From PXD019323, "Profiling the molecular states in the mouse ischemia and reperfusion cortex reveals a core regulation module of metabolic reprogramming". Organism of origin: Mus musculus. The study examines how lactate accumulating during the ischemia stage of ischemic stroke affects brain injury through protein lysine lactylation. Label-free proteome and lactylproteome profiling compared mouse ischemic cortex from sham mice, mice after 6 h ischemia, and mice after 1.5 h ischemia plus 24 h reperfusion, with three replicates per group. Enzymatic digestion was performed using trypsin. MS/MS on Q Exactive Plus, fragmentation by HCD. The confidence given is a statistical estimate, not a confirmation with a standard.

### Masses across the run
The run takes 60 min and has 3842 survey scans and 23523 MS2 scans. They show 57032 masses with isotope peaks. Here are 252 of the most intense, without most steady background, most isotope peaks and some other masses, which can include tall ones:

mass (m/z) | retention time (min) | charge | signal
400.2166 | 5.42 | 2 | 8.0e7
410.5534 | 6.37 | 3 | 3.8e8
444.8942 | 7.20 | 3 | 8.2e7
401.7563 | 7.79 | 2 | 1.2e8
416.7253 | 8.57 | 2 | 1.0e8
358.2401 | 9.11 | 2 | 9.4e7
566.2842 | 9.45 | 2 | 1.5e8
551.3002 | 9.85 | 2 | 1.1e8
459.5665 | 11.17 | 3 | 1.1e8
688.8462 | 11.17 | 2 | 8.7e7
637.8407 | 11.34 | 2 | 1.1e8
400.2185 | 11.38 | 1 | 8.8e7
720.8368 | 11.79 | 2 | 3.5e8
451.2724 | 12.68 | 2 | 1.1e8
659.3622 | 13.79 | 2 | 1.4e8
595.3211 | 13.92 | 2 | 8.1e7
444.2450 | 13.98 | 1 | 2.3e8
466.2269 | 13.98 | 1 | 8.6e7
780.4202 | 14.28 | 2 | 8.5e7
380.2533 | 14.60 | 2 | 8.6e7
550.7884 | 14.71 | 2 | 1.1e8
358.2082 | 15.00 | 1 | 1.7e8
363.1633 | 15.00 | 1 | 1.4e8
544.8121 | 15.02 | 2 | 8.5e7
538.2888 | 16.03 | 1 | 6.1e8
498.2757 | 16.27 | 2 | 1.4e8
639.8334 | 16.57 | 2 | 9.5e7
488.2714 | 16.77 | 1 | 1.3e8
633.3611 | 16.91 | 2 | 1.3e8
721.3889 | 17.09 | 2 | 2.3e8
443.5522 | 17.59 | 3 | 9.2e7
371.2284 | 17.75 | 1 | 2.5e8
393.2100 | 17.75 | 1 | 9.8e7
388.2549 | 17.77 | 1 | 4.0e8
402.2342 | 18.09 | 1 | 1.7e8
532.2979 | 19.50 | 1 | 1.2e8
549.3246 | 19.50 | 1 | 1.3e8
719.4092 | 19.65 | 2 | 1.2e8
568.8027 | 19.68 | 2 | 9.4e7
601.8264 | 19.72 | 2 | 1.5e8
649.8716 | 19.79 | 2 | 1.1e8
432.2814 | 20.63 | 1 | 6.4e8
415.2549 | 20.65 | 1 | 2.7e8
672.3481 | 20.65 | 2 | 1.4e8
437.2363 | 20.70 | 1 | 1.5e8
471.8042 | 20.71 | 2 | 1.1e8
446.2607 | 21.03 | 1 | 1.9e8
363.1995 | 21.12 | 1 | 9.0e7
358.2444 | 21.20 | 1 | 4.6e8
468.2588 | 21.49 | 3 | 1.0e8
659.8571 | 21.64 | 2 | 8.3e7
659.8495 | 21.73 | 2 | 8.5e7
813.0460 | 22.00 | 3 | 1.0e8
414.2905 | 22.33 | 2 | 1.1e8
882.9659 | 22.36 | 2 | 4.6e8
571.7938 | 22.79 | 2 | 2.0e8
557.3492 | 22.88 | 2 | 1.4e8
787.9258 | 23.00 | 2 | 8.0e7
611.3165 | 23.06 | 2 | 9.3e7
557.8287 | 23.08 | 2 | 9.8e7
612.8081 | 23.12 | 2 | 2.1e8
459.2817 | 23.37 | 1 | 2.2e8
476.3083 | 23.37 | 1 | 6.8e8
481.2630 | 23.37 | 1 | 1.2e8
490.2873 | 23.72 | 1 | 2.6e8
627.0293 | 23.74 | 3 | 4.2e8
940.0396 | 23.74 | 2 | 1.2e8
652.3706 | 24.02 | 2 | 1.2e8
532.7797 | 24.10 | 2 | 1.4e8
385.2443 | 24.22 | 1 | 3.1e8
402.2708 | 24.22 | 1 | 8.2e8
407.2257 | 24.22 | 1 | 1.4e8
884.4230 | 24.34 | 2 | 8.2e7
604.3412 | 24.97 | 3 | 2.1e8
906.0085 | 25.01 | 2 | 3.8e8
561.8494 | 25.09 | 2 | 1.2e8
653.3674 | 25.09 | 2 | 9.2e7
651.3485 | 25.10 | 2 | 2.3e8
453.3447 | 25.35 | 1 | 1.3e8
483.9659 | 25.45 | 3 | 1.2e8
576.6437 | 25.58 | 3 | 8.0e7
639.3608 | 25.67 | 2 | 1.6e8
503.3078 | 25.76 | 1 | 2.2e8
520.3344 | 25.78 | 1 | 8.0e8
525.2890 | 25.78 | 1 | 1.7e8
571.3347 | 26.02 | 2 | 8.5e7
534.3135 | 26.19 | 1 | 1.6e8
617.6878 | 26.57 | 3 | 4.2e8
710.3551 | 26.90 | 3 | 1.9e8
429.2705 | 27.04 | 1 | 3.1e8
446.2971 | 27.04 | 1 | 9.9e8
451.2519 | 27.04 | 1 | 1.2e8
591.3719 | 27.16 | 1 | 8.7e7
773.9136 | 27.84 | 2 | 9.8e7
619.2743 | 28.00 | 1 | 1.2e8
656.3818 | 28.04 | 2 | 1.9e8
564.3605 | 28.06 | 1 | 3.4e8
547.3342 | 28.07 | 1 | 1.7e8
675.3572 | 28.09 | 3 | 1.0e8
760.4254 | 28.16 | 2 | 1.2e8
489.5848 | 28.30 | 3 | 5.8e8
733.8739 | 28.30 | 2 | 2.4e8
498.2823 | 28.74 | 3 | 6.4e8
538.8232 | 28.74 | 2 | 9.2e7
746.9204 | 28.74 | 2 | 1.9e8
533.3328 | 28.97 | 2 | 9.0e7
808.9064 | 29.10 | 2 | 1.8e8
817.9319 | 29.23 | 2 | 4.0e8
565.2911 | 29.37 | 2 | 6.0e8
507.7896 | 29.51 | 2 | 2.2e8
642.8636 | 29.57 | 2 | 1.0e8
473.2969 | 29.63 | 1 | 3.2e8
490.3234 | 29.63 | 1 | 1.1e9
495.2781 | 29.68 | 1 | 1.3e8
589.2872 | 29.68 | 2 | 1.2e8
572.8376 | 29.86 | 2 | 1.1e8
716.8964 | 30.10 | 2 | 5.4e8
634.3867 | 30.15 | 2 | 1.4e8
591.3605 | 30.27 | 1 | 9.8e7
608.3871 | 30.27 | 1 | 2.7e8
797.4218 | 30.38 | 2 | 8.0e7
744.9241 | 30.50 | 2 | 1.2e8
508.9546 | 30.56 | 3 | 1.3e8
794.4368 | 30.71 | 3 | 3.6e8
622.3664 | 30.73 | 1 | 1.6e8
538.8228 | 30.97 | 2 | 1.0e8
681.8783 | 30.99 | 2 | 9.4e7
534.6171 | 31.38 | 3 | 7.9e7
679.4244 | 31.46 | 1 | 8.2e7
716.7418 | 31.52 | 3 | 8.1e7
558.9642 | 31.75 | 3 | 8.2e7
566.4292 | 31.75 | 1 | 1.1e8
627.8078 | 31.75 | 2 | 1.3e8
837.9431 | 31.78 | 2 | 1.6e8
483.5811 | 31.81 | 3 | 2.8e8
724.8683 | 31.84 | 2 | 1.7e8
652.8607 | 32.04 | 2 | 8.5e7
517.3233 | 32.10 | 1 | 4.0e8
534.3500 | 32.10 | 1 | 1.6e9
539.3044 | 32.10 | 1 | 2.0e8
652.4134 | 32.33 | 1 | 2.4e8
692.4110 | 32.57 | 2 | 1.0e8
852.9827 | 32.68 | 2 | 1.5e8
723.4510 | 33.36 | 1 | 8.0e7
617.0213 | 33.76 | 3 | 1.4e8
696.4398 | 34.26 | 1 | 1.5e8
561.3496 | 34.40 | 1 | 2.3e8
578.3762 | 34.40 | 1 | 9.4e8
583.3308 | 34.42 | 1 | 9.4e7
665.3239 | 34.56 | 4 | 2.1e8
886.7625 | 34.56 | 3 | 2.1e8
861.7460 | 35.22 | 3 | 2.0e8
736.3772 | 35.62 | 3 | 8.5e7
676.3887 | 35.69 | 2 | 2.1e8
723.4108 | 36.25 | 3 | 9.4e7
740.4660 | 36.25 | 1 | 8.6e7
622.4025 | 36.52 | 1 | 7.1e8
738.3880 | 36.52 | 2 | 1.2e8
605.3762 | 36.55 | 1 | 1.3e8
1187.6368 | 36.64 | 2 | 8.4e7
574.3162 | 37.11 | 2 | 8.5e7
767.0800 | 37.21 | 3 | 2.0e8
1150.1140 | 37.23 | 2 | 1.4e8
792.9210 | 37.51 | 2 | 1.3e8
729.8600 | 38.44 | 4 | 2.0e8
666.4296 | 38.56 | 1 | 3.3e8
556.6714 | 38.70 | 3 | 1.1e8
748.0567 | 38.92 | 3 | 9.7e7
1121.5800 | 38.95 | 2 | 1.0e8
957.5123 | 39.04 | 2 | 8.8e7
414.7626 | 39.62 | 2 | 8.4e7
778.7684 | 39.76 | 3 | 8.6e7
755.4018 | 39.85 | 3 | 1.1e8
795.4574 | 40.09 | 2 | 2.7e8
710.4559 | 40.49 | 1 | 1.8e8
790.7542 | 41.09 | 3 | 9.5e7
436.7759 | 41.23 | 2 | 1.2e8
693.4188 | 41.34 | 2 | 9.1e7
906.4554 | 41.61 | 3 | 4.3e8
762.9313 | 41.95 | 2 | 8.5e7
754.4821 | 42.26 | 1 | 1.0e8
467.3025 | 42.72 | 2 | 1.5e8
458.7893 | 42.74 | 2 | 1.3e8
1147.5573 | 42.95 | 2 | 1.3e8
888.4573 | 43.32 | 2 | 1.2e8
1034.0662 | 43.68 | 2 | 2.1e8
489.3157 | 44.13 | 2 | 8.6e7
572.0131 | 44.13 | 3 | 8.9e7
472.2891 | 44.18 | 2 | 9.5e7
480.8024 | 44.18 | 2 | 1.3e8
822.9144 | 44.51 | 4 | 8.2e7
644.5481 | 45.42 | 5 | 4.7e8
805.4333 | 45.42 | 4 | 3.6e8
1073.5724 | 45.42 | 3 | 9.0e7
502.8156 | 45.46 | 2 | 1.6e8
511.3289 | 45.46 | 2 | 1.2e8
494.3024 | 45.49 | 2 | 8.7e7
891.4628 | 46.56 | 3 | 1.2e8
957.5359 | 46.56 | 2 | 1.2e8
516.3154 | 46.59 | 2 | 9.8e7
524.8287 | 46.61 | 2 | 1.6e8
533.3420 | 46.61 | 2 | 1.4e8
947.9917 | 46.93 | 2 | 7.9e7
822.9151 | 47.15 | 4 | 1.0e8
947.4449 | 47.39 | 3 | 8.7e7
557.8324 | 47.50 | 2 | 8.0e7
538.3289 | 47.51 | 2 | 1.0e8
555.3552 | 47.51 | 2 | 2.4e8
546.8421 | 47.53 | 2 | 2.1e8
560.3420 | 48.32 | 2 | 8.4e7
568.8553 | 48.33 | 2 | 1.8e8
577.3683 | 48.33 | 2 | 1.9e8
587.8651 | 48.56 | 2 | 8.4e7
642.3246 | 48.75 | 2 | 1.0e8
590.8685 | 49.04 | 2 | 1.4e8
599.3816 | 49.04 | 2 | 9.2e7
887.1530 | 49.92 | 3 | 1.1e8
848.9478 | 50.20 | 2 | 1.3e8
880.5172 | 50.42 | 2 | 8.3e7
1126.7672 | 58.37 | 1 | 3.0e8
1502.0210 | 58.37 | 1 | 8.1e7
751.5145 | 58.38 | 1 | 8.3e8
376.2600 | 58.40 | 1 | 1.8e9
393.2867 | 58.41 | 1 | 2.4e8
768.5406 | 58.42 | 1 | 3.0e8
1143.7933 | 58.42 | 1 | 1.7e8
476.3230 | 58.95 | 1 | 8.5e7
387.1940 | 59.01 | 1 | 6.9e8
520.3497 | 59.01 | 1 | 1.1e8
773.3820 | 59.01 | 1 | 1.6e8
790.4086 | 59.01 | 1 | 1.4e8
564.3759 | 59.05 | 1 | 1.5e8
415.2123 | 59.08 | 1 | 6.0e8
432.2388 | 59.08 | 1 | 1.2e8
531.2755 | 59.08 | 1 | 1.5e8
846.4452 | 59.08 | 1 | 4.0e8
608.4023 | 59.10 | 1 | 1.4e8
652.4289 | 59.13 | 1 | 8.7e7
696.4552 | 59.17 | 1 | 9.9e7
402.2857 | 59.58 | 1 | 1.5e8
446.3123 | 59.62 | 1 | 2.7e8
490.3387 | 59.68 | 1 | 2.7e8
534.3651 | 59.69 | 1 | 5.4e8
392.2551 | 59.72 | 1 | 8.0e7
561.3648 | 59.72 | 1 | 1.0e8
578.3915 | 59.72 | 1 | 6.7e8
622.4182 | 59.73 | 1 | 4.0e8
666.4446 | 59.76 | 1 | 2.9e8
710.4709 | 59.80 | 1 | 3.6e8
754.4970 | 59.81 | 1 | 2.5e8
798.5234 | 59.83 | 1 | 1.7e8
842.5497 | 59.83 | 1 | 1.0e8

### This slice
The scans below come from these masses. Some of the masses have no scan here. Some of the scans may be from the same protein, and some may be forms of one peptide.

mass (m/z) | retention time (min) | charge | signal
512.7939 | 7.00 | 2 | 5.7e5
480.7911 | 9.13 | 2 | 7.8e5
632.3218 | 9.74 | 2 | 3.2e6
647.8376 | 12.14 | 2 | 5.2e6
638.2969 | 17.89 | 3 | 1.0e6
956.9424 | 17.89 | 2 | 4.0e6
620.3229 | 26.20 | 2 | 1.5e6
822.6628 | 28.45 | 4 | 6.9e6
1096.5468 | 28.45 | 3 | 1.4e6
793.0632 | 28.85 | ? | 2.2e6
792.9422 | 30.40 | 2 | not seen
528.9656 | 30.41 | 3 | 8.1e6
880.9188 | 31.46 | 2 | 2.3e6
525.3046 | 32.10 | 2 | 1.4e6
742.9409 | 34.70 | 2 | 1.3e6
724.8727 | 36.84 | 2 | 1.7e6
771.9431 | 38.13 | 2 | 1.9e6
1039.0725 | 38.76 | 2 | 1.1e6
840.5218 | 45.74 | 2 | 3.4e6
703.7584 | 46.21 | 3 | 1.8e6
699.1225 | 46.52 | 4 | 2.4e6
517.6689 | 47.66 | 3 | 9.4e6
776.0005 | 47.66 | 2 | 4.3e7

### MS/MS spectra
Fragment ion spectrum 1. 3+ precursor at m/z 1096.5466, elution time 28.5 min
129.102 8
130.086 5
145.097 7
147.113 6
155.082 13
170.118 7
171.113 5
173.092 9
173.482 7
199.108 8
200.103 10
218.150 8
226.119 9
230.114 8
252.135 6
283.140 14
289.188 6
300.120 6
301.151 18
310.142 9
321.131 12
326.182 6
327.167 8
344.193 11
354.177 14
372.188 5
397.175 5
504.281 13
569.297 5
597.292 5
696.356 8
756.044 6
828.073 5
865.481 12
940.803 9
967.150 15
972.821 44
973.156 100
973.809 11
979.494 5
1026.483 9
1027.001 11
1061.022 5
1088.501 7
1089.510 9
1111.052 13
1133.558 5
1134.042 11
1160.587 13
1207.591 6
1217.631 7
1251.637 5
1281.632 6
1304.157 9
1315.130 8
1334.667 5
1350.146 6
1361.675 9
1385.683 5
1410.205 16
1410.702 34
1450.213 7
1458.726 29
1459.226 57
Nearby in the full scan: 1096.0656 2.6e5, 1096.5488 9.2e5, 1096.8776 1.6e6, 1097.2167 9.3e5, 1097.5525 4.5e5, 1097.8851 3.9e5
Proposed sequence: ATAGAPPDSSLVTYELHSRPEQDK(hib)FSQAAK
Confidence in the match: 0.85
Competing matches: none close
Protein: Dynactin subunit 2 (Dctn2, Q99KJ8)
Peaks accounted for:
129.102,y1-H2O
130.086,y1-NH3
145.097,y3(2+)
147.113,y1
155.082,b2-H2O
173.092,b2
200.103,internal AGA
218.150,y2
226.119,b3-H2O
230.114,internal TAG
283.140,b4-H2O
289.188,y3
300.120,internal PDS
301.151,b4
310.142,internal PPD
326.182,y6(2+)
344.193,a5
354.177,b5-H2O
372.188,b5
397.175,internal PPDS
504.281,y5
597.292,internal PPDSSL
865.481,y7
1111.052,y18(2+)
1160.587,y19(2+)
1251.637,y21-H2O(2+)
1304.157,y22(2+)
1334.667,y11
1361.675,y23(2+)
1410.205,y24(2+)
1410.702,y24(2+) M+1
1450.213,y25-NH3(2+)
1458.726,y25(2+)
1459.226,y25(2+) M+1

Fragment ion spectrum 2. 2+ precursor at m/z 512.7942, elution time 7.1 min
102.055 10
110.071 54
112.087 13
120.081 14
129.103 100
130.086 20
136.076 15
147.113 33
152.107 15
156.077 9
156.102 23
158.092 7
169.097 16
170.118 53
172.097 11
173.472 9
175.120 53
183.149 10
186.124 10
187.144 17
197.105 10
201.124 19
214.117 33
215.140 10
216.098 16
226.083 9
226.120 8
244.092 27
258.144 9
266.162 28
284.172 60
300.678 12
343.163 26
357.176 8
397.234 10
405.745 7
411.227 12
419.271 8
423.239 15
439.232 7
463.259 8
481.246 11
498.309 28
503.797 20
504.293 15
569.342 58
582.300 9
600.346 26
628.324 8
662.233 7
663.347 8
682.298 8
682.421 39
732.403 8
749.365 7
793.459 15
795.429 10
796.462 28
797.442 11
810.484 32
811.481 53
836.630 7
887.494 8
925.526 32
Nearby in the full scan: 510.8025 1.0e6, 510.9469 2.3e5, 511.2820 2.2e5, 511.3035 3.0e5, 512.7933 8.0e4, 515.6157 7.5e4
Proposed sequence: VNEIAK(hib)HK
Confidence in the match: 0.90
Competing matches: none close
Protein: Dynactin subunit 2 (Dctn2, Q99KJ8)
Peaks accounted for:
102.055,immonium E
110.071,immonium H
129.103,y1-H2O
130.086,y1-NH3
147.113,y1
186.124,a2
214.117,b2
266.162,y2-H2O
284.172,y2
343.163,b3
357.176,internal NEI
397.234,y6-H2O(2+)
423.239,internal AK(hib)H
463.259,y7(2+)
498.309,y3
503.797,precursor-H2O(2+)
569.342,y4
682.421,y5
793.459,y6-H2O
811.481,y6
925.526,y7

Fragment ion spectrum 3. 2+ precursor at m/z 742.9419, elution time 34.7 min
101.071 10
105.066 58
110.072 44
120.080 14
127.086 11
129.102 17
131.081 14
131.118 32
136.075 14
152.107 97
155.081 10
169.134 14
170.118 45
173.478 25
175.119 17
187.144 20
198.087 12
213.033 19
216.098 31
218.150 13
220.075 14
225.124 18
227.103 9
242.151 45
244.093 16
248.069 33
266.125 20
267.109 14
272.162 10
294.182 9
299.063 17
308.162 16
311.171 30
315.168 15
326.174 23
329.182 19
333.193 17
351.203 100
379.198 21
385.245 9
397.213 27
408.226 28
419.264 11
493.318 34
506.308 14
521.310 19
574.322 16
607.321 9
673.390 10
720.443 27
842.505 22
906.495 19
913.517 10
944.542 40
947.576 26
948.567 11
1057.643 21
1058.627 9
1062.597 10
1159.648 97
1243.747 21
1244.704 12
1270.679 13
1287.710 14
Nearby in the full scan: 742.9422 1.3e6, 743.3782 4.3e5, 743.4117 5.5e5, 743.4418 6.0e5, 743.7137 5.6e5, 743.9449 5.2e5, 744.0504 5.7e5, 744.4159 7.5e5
Proposed sequence: LQSVLGK(hib)VNEIAK
Confidence in the match: 0.90
Competing matches: none close
Protein: Dynactin subunit 2 (Dctn2, Q99KJ8)
Peaks accounted for:
101.071,immonium Q
129.102,y1-H2O
218.150,y2
225.124,b2-NH3
242.151,b2
311.171,b3-H2O
329.182,b3
574.322,y5
673.390,y6
944.542,y8
1057.643,y9
1243.747,y11

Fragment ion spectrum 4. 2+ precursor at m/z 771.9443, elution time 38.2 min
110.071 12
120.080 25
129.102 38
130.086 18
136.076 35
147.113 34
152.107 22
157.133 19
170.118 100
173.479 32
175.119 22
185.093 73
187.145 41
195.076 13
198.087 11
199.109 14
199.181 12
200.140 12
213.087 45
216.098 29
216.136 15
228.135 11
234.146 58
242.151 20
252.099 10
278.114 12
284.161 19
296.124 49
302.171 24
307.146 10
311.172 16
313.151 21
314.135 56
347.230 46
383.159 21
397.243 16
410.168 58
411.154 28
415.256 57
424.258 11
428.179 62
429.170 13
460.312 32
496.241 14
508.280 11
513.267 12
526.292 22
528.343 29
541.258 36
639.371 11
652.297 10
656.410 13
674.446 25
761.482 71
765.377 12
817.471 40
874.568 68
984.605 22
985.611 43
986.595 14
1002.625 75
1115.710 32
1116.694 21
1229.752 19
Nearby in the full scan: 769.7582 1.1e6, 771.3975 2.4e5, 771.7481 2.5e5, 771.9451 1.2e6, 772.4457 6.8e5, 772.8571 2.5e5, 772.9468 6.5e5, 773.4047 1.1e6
Proposed sequence: DPTNIQLSK(hib)LLSK
Confidence in the match: 0.90
Competing matches: none close
Protein: Spectrin alpha chain, non-erythrocytic 1 (Sptan1, A3KGU9)
Peaks accounted for:
129.102,y1-H2O
130.086,y1-NH3
147.113,y1
185.093,a2
195.076,b2-H2O
198.087,internal TN-H2O
199.109,internal PT
200.140,internal NI-CO
213.087,b2
216.098,internal TN
216.136,y2-H2O
228.135,internal NI
234.146,y2
242.151,internal IQ
284.161,internal SK(hib)-H2O
296.124,b3-H2O
302.171,internal SK(hib)
313.151,internal PTN
314.135,b3
347.230,y3
397.243,internal LSK(hib)-H2O
410.168,b4-H2O
411.154,b4-NH3
415.256,internal LSK(hib)
428.179,b4
460.312,y4
513.267,a5
528.343,internal LSK(hib)L
541.258,b5
652.297,b6-NH3
674.446,y5
761.482,y6
765.377,b7-NH3
874.568,y7
984.605,y8-H2O
985.611,y8-NH3
1002.625,y8
1115.710,y9
1229.752,y10

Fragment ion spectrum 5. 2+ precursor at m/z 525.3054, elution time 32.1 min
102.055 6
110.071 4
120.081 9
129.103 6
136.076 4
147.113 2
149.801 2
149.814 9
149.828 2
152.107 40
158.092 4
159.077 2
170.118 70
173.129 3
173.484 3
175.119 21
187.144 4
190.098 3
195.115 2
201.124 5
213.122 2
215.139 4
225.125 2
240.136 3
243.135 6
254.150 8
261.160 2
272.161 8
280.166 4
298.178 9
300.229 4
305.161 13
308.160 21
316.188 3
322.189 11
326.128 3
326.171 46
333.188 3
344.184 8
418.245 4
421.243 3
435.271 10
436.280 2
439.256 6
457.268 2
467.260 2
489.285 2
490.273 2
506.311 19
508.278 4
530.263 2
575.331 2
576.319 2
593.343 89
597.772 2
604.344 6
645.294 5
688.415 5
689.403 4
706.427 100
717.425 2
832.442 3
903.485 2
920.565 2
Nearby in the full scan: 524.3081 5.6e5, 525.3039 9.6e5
Proposed sequence: EK(hib)LSAIFR
Confidence in the match: 0.60
Competing matches: EK(hib)LSALFR (confidence 0.30)
Protein: non-specific serine/threonine protein kinase (Pak1, G5E884) (or a close relative)
Peaks accounted for, taking the likeliest candidate:
102.055,a1
120.081,immonium F
158.092,y1-NH3
159.077,internal SA
173.129,internal LS-CO
175.119,y1
201.124,internal LS
254.150,internal LSA-H2O
261.160,internal IF
272.161,internal LSA
305.161,y2-NH3
316.188,a2
322.189,y2
326.171,b2-H2O
344.184,b2
418.245,y3-NH3
435.271,y3
439.256,b3-H2O
457.268,b3
489.285,y4-NH3
506.311,y4
575.331,y5-H2O
576.319,y5-NH3
593.343,y5
688.415,y6-H2O
689.403,y6-NH3
706.427,y6
920.565,y7

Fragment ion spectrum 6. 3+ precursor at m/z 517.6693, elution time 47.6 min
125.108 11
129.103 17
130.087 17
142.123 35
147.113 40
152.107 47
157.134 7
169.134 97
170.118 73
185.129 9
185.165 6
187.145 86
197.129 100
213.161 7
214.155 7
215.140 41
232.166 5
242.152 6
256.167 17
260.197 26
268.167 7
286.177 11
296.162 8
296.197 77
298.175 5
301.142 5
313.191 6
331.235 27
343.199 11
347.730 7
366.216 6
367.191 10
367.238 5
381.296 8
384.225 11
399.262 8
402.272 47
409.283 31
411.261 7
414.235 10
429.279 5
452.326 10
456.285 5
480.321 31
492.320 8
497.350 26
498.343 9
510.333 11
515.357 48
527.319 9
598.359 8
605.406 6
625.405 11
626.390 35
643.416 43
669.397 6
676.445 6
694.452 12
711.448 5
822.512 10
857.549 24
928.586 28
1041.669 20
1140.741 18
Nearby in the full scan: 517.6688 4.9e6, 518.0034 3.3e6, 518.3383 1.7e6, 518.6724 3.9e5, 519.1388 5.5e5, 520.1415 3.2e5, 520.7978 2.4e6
Proposed sequence: LTPVVLAK(hib)QLAALK
Confidence in the match: 0.90
Competing matches: none close
Protein: Dynactin subunit 2 (Dctn2, Q99KJ8)
Peaks accounted for:
129.103,y1-H2O
130.087,y1-NH3
147.113,y1
157.134,internal LA-CO
185.129,internal LA
185.165,internal VL-CO
187.145,a2
197.129,b2-H2O
213.161,internal VL
214.155,internal QL-CO
215.140,b2
242.152,internal QL
256.167,internal LAA
260.197,y2
286.177,internal AK(hib)
296.197,internal PVV
298.175,internal TPV
331.235,y3
343.199,internal K(hib)Q
384.225,internal QLAA
399.262,internal LAK(hib)
402.272,y4
409.283,internal PVVL
411.261,b4
414.235,internal AK(hib)Q
429.279,y7(2+)
456.285,y8-NH3(2+)
480.321,internal PVVLA
492.320,b5-H2O
510.333,b5
515.357,y5
527.319,internal LAK(hib)Q
605.406,b6-H2O
626.390,y6-NH3
643.416,y6
676.445,b7-H2O
694.452,b7
857.549,y7
928.586,y8
1041.669,y9
1140.741,y10

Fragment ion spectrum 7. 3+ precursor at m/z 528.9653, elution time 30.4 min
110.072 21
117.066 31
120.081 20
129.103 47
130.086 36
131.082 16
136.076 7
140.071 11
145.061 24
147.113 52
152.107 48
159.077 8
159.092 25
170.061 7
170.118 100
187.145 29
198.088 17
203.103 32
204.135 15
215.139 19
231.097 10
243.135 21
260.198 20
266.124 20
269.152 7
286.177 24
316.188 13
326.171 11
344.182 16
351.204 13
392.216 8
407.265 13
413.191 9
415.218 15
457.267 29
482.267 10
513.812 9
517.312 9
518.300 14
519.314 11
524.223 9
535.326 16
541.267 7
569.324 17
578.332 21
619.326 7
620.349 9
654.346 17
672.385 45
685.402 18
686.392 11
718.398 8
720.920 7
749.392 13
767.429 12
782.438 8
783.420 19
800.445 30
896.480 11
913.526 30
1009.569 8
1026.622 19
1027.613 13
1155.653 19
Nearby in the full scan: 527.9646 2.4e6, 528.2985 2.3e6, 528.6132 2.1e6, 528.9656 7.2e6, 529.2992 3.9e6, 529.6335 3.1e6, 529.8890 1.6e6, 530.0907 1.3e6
Proposed sequence: GSAK(hib)ELLQHQFLK
Confidence in the match: 0.90
Competing matches: none close
Protein: non-specific serine/threonine protein kinase (Pak1, G5E884)
Peaks accounted for:
110.072,immonium H
117.066,a2
120.081,immonium F
129.103,y1-H2O
130.086,y1-NH3
131.082,internal SA-CO
145.061,b2
147.113,y1
159.077,internal SA
198.088,b3-H2O
204.135,y3(2+)
215.139,internal EL-CO
243.135,internal EL
260.198,y2
266.124,internal QH
286.177,internal AK(hib)
316.188,internal K(hib)E-CO
326.171,internal K(hib)E-H2O
344.182,internal K(hib)E
392.216,y6-NH3(2+)
407.265,y3
413.191,internal HQF
415.218,internal AK(hib)E
457.267,y7(2+)
513.812,y8(2+)
517.312,y4-H2O
518.300,y4-NH3
535.326,y4
541.267,b5-H2O
569.324,y9-H2O(2+)
578.332,y9(2+)
654.346,b6-H2O
672.385,y5
685.402,y10(2+)
720.920,y11(2+)
767.429,b7-H2O
783.420,y6-NH3
800.445,y6
896.480,b8-NH3
913.526,y7
1026.622,y8
1155.653,y9

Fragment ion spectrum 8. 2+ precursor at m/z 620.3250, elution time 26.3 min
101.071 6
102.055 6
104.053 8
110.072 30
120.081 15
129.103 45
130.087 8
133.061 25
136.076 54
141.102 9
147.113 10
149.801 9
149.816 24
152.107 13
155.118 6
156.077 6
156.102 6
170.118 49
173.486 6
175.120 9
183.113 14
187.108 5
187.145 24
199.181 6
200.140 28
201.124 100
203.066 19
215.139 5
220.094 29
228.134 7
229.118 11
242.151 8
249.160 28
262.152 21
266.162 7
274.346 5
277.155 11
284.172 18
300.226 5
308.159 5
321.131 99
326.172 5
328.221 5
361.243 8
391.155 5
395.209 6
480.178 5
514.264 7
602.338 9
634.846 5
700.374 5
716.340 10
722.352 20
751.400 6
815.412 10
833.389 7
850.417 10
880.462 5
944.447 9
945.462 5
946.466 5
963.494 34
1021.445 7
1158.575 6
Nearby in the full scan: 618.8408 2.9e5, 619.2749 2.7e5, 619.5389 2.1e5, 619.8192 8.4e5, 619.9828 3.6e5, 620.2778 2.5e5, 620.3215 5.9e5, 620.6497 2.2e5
Proposed sequence: YLLQK(hib)MDSR
Confidence in the match: 0.70
Competing matches: none close
Protein: BMP/retinoic acid-inducible neural-specific protein 1 (Brinp1, Q920P3), if the peptide is right
Peaks accounted for:
101.071,immonium Q
104.053,immonium M
136.076,immonium Y
175.120,y1
249.160,a2
262.152,y2
277.155,b2
722.352,y5
833.389,y6-NH3
850.417,y6
946.466,y7-NH3
963.494,y7

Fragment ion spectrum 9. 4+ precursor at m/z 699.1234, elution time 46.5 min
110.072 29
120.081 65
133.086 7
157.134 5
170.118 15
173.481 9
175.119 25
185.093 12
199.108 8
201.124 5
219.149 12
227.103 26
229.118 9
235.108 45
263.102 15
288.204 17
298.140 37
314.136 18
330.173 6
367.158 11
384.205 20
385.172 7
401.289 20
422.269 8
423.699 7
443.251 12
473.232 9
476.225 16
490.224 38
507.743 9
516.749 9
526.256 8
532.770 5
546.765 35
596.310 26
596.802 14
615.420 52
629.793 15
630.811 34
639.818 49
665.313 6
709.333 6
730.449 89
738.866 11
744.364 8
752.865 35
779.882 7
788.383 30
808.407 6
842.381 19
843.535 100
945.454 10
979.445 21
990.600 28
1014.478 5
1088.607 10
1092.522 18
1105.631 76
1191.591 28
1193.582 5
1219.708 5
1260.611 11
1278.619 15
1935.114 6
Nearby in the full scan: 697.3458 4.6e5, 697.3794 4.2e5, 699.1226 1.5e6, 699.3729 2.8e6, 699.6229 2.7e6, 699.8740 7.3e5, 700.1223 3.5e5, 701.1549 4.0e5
Proposed sequence: FVHSENQHLVSPEALDFLDK(hib)LLR
Confidence in the match: 0.90
Competing matches: none close
Protein: Casein kinase II subunit alpha (Csnk2a1, Q60737)
Peaks accounted for:
110.072,immonium H
120.081,immonium F
175.119,y1
185.093,internal SP
199.108,internal PE-CO
201.124,internal LD-CO
219.149,a2
227.103,internal PE
229.118,internal LD
235.108,internal DF-CO
263.102,internal DF
288.204,y2
298.140,internal PEA
314.136,internal SPE
384.205,b3
385.172,internal SPEA
401.289,y3
422.269,y6(2+)
443.251,internal LDK(hib)
490.224,b8(2+)
526.256,internal PEALD
546.765,b9(2+)
615.420,y4
630.811,b11-H2O(2+)
639.818,b11(2+)
730.449,y5
752.865,b13(2+)
788.383,b14(2+)
842.381,b7
843.535,y6
979.445,b8
990.600,y7
1088.607,y8-NH3
1092.522,b9
1105.631,y8
1191.591,b10
1260.611,b11-H2O
1278.619,b11

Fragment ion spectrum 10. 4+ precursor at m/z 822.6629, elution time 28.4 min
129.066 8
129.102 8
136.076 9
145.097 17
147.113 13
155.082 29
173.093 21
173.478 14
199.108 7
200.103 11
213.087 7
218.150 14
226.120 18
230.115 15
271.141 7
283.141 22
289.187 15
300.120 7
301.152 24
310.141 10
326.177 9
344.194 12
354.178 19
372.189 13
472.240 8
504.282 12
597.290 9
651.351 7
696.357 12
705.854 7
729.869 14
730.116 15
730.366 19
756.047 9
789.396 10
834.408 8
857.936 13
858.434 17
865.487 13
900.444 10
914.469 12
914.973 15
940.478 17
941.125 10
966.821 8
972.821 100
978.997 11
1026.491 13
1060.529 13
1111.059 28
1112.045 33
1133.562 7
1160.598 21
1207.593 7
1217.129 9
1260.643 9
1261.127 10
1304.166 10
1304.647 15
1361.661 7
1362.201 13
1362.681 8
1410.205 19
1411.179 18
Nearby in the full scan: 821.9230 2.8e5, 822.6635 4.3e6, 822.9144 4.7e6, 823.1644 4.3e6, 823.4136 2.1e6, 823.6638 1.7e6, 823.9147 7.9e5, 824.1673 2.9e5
Same neutral mass as scan 1, at another charge and at about the same time. Shared peaks include scan 1's y5, y6(2+), y7, y18(2+), y19(2+), y22(2+), y23(2+) and y24(2+).
Proposed sequence: ATAGAPPDSSLVTYELHSRPEQDK(hib)FSQAAK
Confidence in the match: 0.85
Competing matches: none close
Protein: Dynactin subunit 2 (Dctn2, Q99KJ8)
Peaks accounted for:
129.066,internal AG
129.102,y1-H2O
136.076,immonium Y
145.097,y3(2+)
147.113,y1
155.082,b2-H2O
173.093,b2
200.103,internal QA
213.087,internal PD
218.150,y2
226.120,b3-H2O
230.115,internal TAG
271.141,internal QAA
283.141,b4-H2O
289.187,y3
300.120,internal PDS
301.152,b4
310.141,internal PPD
326.177,y6(2+)
344.194,a5
354.178,b5-H2O
372.189,b5
504.282,y5
597.290,internal PPDSSL
651.351,y6
789.396,y13(2+)
857.936,y14(2+)
858.434,y14(2+) M+1
865.487,y7
914.469,y15(2+)
914.973,y15(2+) M+1
940.478,y24(3+)
972.821,y25(3+)
978.997,y16(2+)
1060.529,y17(2+)
1111.059,y18(2+)
1160.598,y19(2+)
1217.129,y20(2+)
1260.643,y21(2+)
1304.166,y22(2+)
1361.661,y23(2+)
1410.205,y24(2+)

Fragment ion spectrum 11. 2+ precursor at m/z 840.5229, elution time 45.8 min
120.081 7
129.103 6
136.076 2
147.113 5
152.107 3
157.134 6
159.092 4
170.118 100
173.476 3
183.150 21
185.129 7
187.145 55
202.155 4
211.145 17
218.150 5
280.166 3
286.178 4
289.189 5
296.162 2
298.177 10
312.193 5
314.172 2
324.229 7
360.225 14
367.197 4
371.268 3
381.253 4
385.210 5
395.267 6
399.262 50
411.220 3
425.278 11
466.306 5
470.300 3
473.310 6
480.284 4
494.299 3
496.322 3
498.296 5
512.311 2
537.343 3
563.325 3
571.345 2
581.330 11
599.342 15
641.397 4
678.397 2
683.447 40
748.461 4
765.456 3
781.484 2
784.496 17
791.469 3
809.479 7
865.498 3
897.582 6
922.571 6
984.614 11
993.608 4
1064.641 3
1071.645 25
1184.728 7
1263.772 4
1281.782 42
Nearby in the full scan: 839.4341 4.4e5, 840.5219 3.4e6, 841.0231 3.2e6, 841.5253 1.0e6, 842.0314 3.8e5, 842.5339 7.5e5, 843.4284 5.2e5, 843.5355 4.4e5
Proposed sequence: IAK(hib)PLSSLTPLIAAAK
Confidence in the match: 0.90
Competing matches: none close
Protein: non-specific serine/threonine protein kinase (Pak1, G5E884)
Peaks accounted for:
129.103,y1-H2O
147.113,y1
157.134,a2
183.150,internal PL-CO
185.129,b2
211.145,internal PL
218.150,y2
280.166,internal PLS-H2O
286.178,internal AK(hib)
289.189,y3
298.177,internal PLS
312.193,internal K(hib)P
324.229,internal PLI
360.225,y4
371.268,a3
381.253,b3-H2O
385.210,internal PLSS
395.267,internal PLIA
399.262,b3
425.278,internal K(hib)PL
466.306,internal PLIAA
473.310,y5
498.296,internal PLSSL
512.311,internal K(hib)PLS
537.343,internal PLIAAA
599.342,internal PLSSLT
641.397,y13(2+)
683.447,y7
748.461,y14(2+)
765.456,b7-H2O
784.496,y8
897.582,y9
984.614,y10
1071.645,y11
1184.728,y12
1263.772,y13-H2O
1281.782,y13

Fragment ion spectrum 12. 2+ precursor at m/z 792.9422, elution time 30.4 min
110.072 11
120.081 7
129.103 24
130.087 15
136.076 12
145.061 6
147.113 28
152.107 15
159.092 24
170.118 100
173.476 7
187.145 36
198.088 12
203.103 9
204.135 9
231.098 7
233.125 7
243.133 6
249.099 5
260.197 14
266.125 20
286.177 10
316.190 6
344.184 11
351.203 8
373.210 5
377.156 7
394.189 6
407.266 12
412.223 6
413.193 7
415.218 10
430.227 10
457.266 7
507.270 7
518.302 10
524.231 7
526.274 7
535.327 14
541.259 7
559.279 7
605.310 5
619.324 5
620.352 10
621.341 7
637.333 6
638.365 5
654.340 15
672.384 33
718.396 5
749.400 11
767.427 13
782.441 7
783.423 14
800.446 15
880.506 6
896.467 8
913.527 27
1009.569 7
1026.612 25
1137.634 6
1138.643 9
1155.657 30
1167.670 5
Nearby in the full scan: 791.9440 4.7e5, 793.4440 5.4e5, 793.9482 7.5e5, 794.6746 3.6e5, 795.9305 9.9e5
Same neutral mass as scan 7, at another charge and at about the same time. Recurring here: scan 7's y3, y4, y5, y6, y7, y7(2+), y8 and y9.
Proposed sequence: GSAK(hib)ELLQHQFLK
Confidence in the match: 0.90
Competing matches: none close
Protein: non-specific serine/threonine protein kinase (Pak1, G5E884)
Peaks accounted for:
110.072,immonium H
120.081,immonium F
129.103,y1-H2O
130.087,y1-NH3
145.061,b2
147.113,y1
198.088,b3-H2O
243.133,internal EL
260.197,y2
266.125,internal QH
286.177,internal AK(hib)
316.190,internal K(hib)E-CO
344.184,internal K(hib)E
373.210,internal SAK(hib)
407.266,y3
412.223,b4-H2O
413.193,internal HQF
415.218,internal AK(hib)E
430.227,b4
457.266,y7(2+)
507.270,internal LQHQ
518.302,y4-NH3
526.274,internal HQFL
535.327,y4
541.259,b5-H2O
559.279,b5
654.340,b6-H2O
672.384,y5
767.427,b7-H2O
783.423,y6-NH3
800.446,y6
896.467,b8-NH3
913.527,y7
1026.612,y8
1137.634,y9-H2O
1138.643,y9-NH3
1155.657,y9

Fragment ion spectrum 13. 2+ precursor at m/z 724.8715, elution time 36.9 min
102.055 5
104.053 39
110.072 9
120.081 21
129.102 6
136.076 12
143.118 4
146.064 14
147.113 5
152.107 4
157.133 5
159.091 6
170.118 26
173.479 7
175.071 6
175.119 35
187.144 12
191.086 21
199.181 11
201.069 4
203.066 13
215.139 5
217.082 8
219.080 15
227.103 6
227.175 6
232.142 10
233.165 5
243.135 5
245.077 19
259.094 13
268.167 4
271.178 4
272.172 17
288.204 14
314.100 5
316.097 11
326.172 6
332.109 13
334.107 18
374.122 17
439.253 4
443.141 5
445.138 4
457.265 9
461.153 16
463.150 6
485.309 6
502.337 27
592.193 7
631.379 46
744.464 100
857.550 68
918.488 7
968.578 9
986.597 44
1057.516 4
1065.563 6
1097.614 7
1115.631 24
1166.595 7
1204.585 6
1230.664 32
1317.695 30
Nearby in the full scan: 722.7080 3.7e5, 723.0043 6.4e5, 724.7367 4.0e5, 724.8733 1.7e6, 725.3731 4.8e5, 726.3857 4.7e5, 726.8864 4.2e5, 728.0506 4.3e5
Proposed sequence: MSDEEILEK(hib)LR
Confidence in the match: 0.90
Competing matches: none close
Protein: non-specific serine/threonine protein kinase (Pak1, G5E884)
Peaks accounted for:
102.055,immonium E
104.053,immonium M
175.071,internal SD-CO
175.119,y1
191.086,a2
199.181,internal IL-CO
201.069,b2-H2O
203.066,internal SD
215.139,internal EI-CO
217.082,internal DE-CO
219.080,b2
227.175,internal IL
243.135,internal EI
245.077,internal DE
259.094,internal EE
271.178,y2-NH3
288.204,y2
314.100,internal SDE-H2O
316.097,b3-H2O
332.109,internal SDE
334.107,b3
374.122,internal DEE
445.138,b4-H2O
457.265,internal LEK(hib)
461.153,internal SDEE
463.150,b4
485.309,y3-NH3
502.337,y3
592.193,b5
631.379,y4
744.464,y5
857.550,y6
968.578,y7-H2O
986.597,y7
1097.614,y8-H2O
1115.631,y8
1230.664,y9
1317.695,y10

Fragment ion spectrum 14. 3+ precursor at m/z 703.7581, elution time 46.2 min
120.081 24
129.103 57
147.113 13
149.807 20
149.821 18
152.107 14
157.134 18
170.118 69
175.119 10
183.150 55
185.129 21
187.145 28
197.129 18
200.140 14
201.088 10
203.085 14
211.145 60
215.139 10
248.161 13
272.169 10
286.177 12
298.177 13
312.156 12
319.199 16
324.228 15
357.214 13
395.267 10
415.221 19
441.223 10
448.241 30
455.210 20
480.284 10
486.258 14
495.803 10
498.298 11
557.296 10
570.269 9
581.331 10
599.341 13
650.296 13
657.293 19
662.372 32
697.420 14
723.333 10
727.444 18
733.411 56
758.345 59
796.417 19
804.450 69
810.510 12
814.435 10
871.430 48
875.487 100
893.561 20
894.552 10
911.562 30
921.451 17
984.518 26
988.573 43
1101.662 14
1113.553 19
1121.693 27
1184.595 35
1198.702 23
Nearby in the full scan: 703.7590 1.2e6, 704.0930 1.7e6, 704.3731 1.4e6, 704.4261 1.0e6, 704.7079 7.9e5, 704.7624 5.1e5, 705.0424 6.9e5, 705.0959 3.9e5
Proposed sequence: IAKPLSSLTPLIAAAK(hib)EATK
Confidence in the match: 0.90
Competing matches: none close
Protein: non-specific serine/threonine protein kinase (Pak1, G5E884)
Peaks accounted for:
129.103,y1-H2O
147.113,y1
157.134,a2
185.129,b2
197.129,b4-NH3(2+)
248.161,y2
298.177,internal PLS
319.199,y3
324.228,internal PLI
357.214,internal AAK(hib)
395.267,internal PLIA
415.221,internal AK(hib)E
448.241,y4
486.258,internal AAK(hib)E
495.803,b10-H2O(2+)
599.341,internal PLSSLT
662.372,y5
697.420,b7
733.411,y6
804.450,y7
810.510,b8
875.487,y8
911.562,b9
988.573,y9
1101.662,y10
1121.693,b11
1198.702,y11

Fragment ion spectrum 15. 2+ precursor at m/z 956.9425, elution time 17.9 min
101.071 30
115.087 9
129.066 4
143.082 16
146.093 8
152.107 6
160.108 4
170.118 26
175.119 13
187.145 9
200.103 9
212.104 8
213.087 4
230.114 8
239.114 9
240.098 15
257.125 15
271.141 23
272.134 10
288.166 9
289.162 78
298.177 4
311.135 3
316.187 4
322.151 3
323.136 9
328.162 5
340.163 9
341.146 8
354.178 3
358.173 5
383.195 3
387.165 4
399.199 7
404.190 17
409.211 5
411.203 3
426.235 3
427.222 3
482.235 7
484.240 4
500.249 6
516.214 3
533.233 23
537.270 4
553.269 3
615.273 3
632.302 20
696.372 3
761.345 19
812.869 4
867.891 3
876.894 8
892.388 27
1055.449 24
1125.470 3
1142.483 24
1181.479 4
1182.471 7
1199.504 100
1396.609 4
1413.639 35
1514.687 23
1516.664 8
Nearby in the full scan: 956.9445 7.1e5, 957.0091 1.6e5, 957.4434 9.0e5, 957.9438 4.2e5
Proposed sequence: AAQQTK(hib)GSYMEVEDNR
Confidence in the match: 0.90
Competing matches: none close
Protein: Aquaporin-4 (Aqp4, P55088)
Peaks accounted for:
101.071,immonium Q
115.087,a2
143.082,b2
175.119,y1
200.103,internal AQ
212.104,internal QT-H2O
230.114,internal QT
257.125,internal QQ
271.141,b3
272.134,y2-NH3
289.162,y2
298.177,internal TK(hib)-H2O
316.187,internal TK(hib)
328.162,internal AQQ
340.163,internal QQT-H2O
358.173,internal QQT
387.165,y3-NH3
399.199,b4
404.190,y3
482.235,b5-H2O
500.249,b5
533.233,y4
615.273,y5-NH3
632.302,y5
696.372,b6-H2O
761.345,y6
812.869,b14(2+)
876.894,y14-H2O(2+)
892.388,y7
1055.449,y8
1142.483,y9
1182.471,y10-NH3
1199.504,y10
1396.609,y11-NH3
1413.639,y11
1514.687,y12

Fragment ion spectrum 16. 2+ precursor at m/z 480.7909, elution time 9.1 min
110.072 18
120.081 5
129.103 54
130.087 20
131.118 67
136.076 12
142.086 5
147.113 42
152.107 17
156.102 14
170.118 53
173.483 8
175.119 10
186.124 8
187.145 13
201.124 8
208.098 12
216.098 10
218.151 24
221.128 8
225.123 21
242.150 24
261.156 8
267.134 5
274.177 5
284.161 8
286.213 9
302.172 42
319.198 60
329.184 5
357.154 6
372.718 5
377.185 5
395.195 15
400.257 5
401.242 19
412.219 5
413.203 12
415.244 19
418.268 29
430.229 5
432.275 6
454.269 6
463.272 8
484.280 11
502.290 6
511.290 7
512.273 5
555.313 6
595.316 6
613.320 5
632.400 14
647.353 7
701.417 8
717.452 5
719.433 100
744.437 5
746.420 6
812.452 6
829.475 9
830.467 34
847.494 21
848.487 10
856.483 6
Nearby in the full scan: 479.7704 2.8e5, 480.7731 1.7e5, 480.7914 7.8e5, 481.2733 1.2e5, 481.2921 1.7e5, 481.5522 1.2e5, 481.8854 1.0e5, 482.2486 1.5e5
Proposed sequence: LQSK(hib)VTAK
Confidence in the match: 0.90
Competing matches: none close
Protein: Argininosuccinate synthase (Ass1, P16460)
Peaks accounted for:
129.103,y1-H2O
130.087,y1-NH3
147.113,y1
201.124,y2-NH3
216.098,internal QS
218.151,y2
225.123,b2-NH3
242.150,b2
302.172,y3-NH3
319.198,y3
329.184,b3
400.257,y4-H2O
401.242,y4-NH3
412.219,internal QSK(hib)-H2O
415.244,y7-H2O(2+)
418.268,y4
430.229,internal QSK(hib)
502.290,internal SK(hib)VT
632.400,y5
701.417,y6-H2O
719.433,y6
829.475,y7-H2O
830.467,y7-NH3
847.494,y7

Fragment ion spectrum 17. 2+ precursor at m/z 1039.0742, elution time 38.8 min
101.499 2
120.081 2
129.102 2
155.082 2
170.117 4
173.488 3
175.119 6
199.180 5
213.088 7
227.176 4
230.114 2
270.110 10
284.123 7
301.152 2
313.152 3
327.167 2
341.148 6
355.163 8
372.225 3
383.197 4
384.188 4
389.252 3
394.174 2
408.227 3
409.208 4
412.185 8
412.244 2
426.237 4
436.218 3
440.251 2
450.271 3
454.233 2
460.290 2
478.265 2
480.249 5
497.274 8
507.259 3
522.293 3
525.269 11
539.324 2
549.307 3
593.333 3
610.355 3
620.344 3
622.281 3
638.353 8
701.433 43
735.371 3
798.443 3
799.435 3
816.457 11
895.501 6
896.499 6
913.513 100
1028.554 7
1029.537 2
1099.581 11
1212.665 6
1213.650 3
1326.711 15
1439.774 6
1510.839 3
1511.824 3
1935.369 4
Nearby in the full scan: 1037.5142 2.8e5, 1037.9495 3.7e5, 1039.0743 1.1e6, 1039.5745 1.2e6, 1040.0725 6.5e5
Proposed sequence: LLGPDAAINLADPDGALAK(hib)R
Confidence in the match: 0.90
Competing matches: none close
Protein: Dynactin subunit 2 (Dctn2, Q99KJ8)
Peaks accounted for:
155.082,internal GP
175.119,y1
199.180,a2
213.088,internal PD
227.176,b2
270.110,internal GPD
284.123,internal PDA
341.148,internal GPDA
355.163,internal PDAA
372.225,y2-NH3
383.197,internal LGPD
389.252,y2
454.233,internal PDGAL
460.290,y3
478.265,b5-H2O
525.269,internal PDGALA
549.307,b6-H2O
610.355,a7
620.344,b7-H2O
638.353,b7
701.433,y6
798.443,y7-H2O
799.435,y7-NH3
816.457,y7
895.501,y8-H2O
896.499,y8-H2O M+1
913.513,y8
1028.554,y9
1099.581,y10
1212.665,y11
1326.711,y12
1439.774,y13
1510.839,y14

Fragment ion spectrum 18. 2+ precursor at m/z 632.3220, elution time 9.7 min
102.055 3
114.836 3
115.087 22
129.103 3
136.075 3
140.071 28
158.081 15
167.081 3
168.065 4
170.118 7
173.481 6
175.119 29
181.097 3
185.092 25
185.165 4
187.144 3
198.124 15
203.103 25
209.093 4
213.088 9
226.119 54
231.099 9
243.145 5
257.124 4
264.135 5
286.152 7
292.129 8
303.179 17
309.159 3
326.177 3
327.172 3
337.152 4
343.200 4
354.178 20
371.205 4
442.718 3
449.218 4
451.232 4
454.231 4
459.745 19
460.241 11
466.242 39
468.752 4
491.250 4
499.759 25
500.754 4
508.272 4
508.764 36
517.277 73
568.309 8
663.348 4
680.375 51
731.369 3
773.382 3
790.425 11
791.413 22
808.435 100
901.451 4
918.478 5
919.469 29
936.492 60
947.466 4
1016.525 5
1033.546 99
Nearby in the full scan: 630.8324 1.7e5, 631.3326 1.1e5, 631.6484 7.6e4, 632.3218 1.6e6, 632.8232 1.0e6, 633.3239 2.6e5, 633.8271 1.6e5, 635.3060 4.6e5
Proposed sequence: ETPQQK(hib)YQR
Confidence in the match: 0.90
Competing matches: none close
Protein: Dynactin subunit 2 (Dctn2, Q99KJ8)
Peaks accounted for:
102.055,a1
136.075,immonium Y
175.119,y1
198.124,internal PQ-CO
203.103,a2
213.088,b2-H2O
226.119,internal PQ
231.099,b2
257.124,internal QQ
264.135,internal YQ-CO
286.152,y2-NH3
292.129,internal YQ
303.179,y2
343.200,internal QK(hib)
354.178,internal PQQ
449.218,y3-NH3
460.241,y6-NH3(2+)
466.242,y3
468.752,y6(2+)
508.764,y7-NH3(2+)
517.277,y7(2+)
568.309,internal PQQK(hib)
663.348,y4-NH3
680.375,y4
791.413,y5-NH3
808.435,y5
919.469,y6-NH3
936.492,y6
1016.525,y7-NH3
1033.546,y7

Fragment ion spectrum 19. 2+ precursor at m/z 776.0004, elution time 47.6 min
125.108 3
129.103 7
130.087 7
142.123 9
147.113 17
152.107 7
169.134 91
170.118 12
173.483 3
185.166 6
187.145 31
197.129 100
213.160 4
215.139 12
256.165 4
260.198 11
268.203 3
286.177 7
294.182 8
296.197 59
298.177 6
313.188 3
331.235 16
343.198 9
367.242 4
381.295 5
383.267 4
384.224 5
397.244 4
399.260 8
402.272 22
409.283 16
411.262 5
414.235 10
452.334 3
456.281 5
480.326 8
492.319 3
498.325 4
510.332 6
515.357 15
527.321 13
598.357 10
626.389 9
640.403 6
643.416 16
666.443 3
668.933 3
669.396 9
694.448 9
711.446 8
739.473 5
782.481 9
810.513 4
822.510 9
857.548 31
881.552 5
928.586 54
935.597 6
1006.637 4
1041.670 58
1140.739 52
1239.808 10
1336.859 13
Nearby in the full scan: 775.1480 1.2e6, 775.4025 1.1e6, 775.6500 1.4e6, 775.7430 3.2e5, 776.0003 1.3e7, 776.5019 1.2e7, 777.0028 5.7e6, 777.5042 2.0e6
The same neutral mass as scan 6, at another charge and at about the same time. The peaks in common include scan 6's y3, y4, y5, y6, y7, y8, y9 and y10.
Proposed sequence: LTPVVLAK(hib)QLAALK
Confidence in the match: 0.90
Competing matches: none close
Protein: Dynactin subunit 2 (Dctn2, Q99KJ8)
Peaks accounted for:
129.103,y1-H2O
130.087,y1-NH3
147.113,y1
185.166,internal VL-CO
187.145,a2
197.129,b2-H2O
213.160,internal VL
215.139,b2
256.165,internal LAA
260.198,y2
286.177,internal AK(hib)
294.182,b3-H2O
296.197,internal PVV
298.177,internal TPV
313.188,internal QLA
331.235,y3
343.198,internal K(hib)Q
383.267,a4
384.224,internal QLAA
397.244,internal TPVV
399.260,internal LAK(hib)
402.272,y4
409.283,internal PVVL
411.262,b4
414.235,internal AK(hib)Q
456.281,y8-NH3(2+)
492.319,b5-H2O
498.325,y5-NH3
510.332,b5
515.357,y5
527.321,internal LAK(hib)Q
626.389,y6-NH3
643.416,y6
668.933,y12(2+)
694.448,b7
857.548,y7
928.586,y8
1041.670,y9
1140.739,y10
1239.808,y11
1336.859,y12

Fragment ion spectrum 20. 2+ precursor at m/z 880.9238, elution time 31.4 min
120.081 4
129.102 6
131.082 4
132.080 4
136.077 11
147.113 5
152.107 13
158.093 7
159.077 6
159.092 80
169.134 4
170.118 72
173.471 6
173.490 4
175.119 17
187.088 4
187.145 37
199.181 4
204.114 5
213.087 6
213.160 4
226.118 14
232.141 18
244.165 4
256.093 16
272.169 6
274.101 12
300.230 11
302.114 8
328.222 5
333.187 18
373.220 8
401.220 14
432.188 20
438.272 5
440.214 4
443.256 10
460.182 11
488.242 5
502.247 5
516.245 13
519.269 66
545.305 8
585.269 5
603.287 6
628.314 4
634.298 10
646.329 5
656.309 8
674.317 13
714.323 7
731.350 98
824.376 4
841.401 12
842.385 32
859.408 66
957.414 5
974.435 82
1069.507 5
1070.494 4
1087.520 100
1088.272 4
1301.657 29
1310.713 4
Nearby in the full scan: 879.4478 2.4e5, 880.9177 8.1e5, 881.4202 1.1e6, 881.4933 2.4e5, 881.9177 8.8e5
Proposed sequence: ASDWK(hib)LDQPDWTGR
Confidence in the match: 0.90
Competing matches: none close
Protein: Adaptin ear-binding coat-associated protein 1 (Necap1, Q9CR95)
Peaks accounted for:
131.082,a2
158.093,y1-NH3
159.077,b2
159.092,immonium W
175.119,y1
213.087,internal PD
226.118,internal QP
232.141,y2
256.093,b3-H2O
274.101,b3
300.230,internal K(hib)L-CO
302.114,internal DW
328.222,internal K(hib)L
333.187,y3
401.220,internal WK(hib)
432.188,a4
460.182,b4
502.247,y4-NH3
516.245,internal DWK(hib)
519.269,y4
634.298,y5
656.309,b5-H2O
674.317,b5
714.323,y6-NH3
731.350,y6
841.401,y7-H2O
842.385,y7-NH3
859.408,y7
957.414,y8-NH3
974.435,y8
1069.507,y9-H2O
1070.494,y9-NH3
1087.520,y9
1301.657,y10

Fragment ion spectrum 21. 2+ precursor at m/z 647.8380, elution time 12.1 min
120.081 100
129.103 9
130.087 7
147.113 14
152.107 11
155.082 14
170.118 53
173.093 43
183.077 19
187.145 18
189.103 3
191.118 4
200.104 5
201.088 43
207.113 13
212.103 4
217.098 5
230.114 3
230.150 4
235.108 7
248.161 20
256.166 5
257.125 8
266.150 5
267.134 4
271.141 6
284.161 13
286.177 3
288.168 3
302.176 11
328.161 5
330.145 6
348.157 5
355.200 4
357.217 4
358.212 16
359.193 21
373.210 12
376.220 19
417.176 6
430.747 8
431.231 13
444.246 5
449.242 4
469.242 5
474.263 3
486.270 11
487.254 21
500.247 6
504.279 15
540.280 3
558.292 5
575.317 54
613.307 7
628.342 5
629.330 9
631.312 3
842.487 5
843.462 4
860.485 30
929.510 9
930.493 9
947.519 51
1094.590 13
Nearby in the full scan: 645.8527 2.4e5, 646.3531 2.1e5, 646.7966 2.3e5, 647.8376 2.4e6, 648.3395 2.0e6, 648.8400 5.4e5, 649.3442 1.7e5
Proposed sequence: EAFSK(hib)AAQQTK
Confidence in the match: 0.90
Competing matches: none close
Protein: Aquaporin-4 (Aqp4, P55088)
Peaks accounted for:
120.081,immonium F
129.103,y1-H2O
130.087,y1-NH3
147.113,y1
173.093,a2
183.077,b2-H2O
200.104,internal AQ
201.088,b2
207.113,internal FS-CO
212.103,internal QT-H2O
217.098,internal FS-H2O
230.114,internal QT
230.150,y2-H2O
235.108,internal FS
248.161,y2
257.125,internal QQ
271.141,internal AAQ
286.177,internal K(hib)A
328.161,internal AQQ
330.145,b3-H2O
348.157,b3
355.200,internal SK(hib)A-H2O
357.217,internal K(hib)AA
358.212,y3-H2O
359.193,y3-NH3
373.210,internal SK(hib)A
376.220,y3
417.176,b4-H2O
430.747,y7(2+)
431.231,internal FSK(hib)-H2O
444.246,internal SK(hib)AA
449.242,internal FSK(hib)
474.263,y8(2+)
486.270,y4-H2O
487.254,y4-NH3
504.279,y4
558.292,y5-NH3
575.317,y5
628.342,y6-H2O
629.330,y6-NH3
631.312,b5-H2O
843.462,y7-NH3
860.485,y7
929.510,y8-H2O
930.493,y8-NH3
947.519,y8
1094.590,y9

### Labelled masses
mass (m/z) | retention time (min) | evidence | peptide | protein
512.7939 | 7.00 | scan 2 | VNEIAK(hib)HK | Dctn2
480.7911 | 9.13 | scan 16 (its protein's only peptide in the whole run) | LQSK(hib)VTAK | Ass1 (rests on one peptide)
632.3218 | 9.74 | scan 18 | ETPQQK(hib)YQR | Dctn2
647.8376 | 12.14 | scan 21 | EAFSK(hib)AAQQTK | Aqp4
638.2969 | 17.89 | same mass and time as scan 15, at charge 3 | AAQQTK(hib)GSYMEVEDNR | Aqp4
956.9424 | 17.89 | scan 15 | AAQQTK(hib)GSYMEVEDNR | Aqp4
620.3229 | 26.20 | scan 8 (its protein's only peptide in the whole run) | YLLQK(hib)MDSR (uncertain) | Brinp1, if the peptide is right (rests on one peptide)
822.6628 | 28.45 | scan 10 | ATAGAPPDSSLVTYELHSRPEQDK(hib)FSQAAK | Dctn2
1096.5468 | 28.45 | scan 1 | ATAGAPPDSSLVTYELHSRPEQDK(hib)FSQAAK | Dctn2
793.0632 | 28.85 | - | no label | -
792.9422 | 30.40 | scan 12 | GSAK(hib)ELLQHQFLK | Pak1
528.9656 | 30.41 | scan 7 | GSAK(hib)ELLQHQFLK | Pak1
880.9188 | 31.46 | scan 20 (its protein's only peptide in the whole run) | ASDWK(hib)LDQPDWTGR | Necap1 (rests on one peptide)
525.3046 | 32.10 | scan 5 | EK(hib)LSAIFR (I or L uncertain) | Pak1 (or a close relative)
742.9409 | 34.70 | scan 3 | LQSVLGK(hib)VNEIAK | Dctn2
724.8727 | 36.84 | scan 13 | MSDEEILEK(hib)LR | Pak1
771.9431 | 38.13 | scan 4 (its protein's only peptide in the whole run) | DPTNIQLSK(hib)LLSK | Sptan1 (rests on one peptide)
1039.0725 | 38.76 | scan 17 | LLGPDAAINLADPDGALAK(hib)R | Dctn2
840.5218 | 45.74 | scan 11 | IAK(hib)PLSSLTPLIAAAK | Pak1
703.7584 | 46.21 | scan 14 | IAKPLSSLTPLIAAAK(hib)EATK | Pak1
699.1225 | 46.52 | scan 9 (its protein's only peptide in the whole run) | FVHSENQHLVSPEALDFLDK(hib)LLR | Csnk2a1 (rests on one peptide)
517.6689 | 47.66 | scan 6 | LTPVVLAK(hib)QLAALK | Dctn2
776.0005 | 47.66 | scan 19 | LTPVVLAK(hib)QLAALK | Dctn2

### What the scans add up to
- Scans 1, 2, 3, 6, 10, 17, 18 and 19: 6 peptides of Dynactin subunit 2 (Dctn2, Q99KJ8). These scans cover residues 97-105, 133-146, 157-176, 195-224 and 284-298 of its 402 residues.
- Scans 5, 7, 11, 12, 13 and 14: 5 peptides of non-specific serine/threonine protein kinase (Pak1, G5E884). These scans cover residues 247-257, 487-494 and 509-541 of its 544 residues. 1 of the peptides could also come from a close relative.
- Scans 15 and 21: 2 peptides of Aquaporin-4 (Aqp4, P55088). These scans cover residues 264-284 of its 323 residues.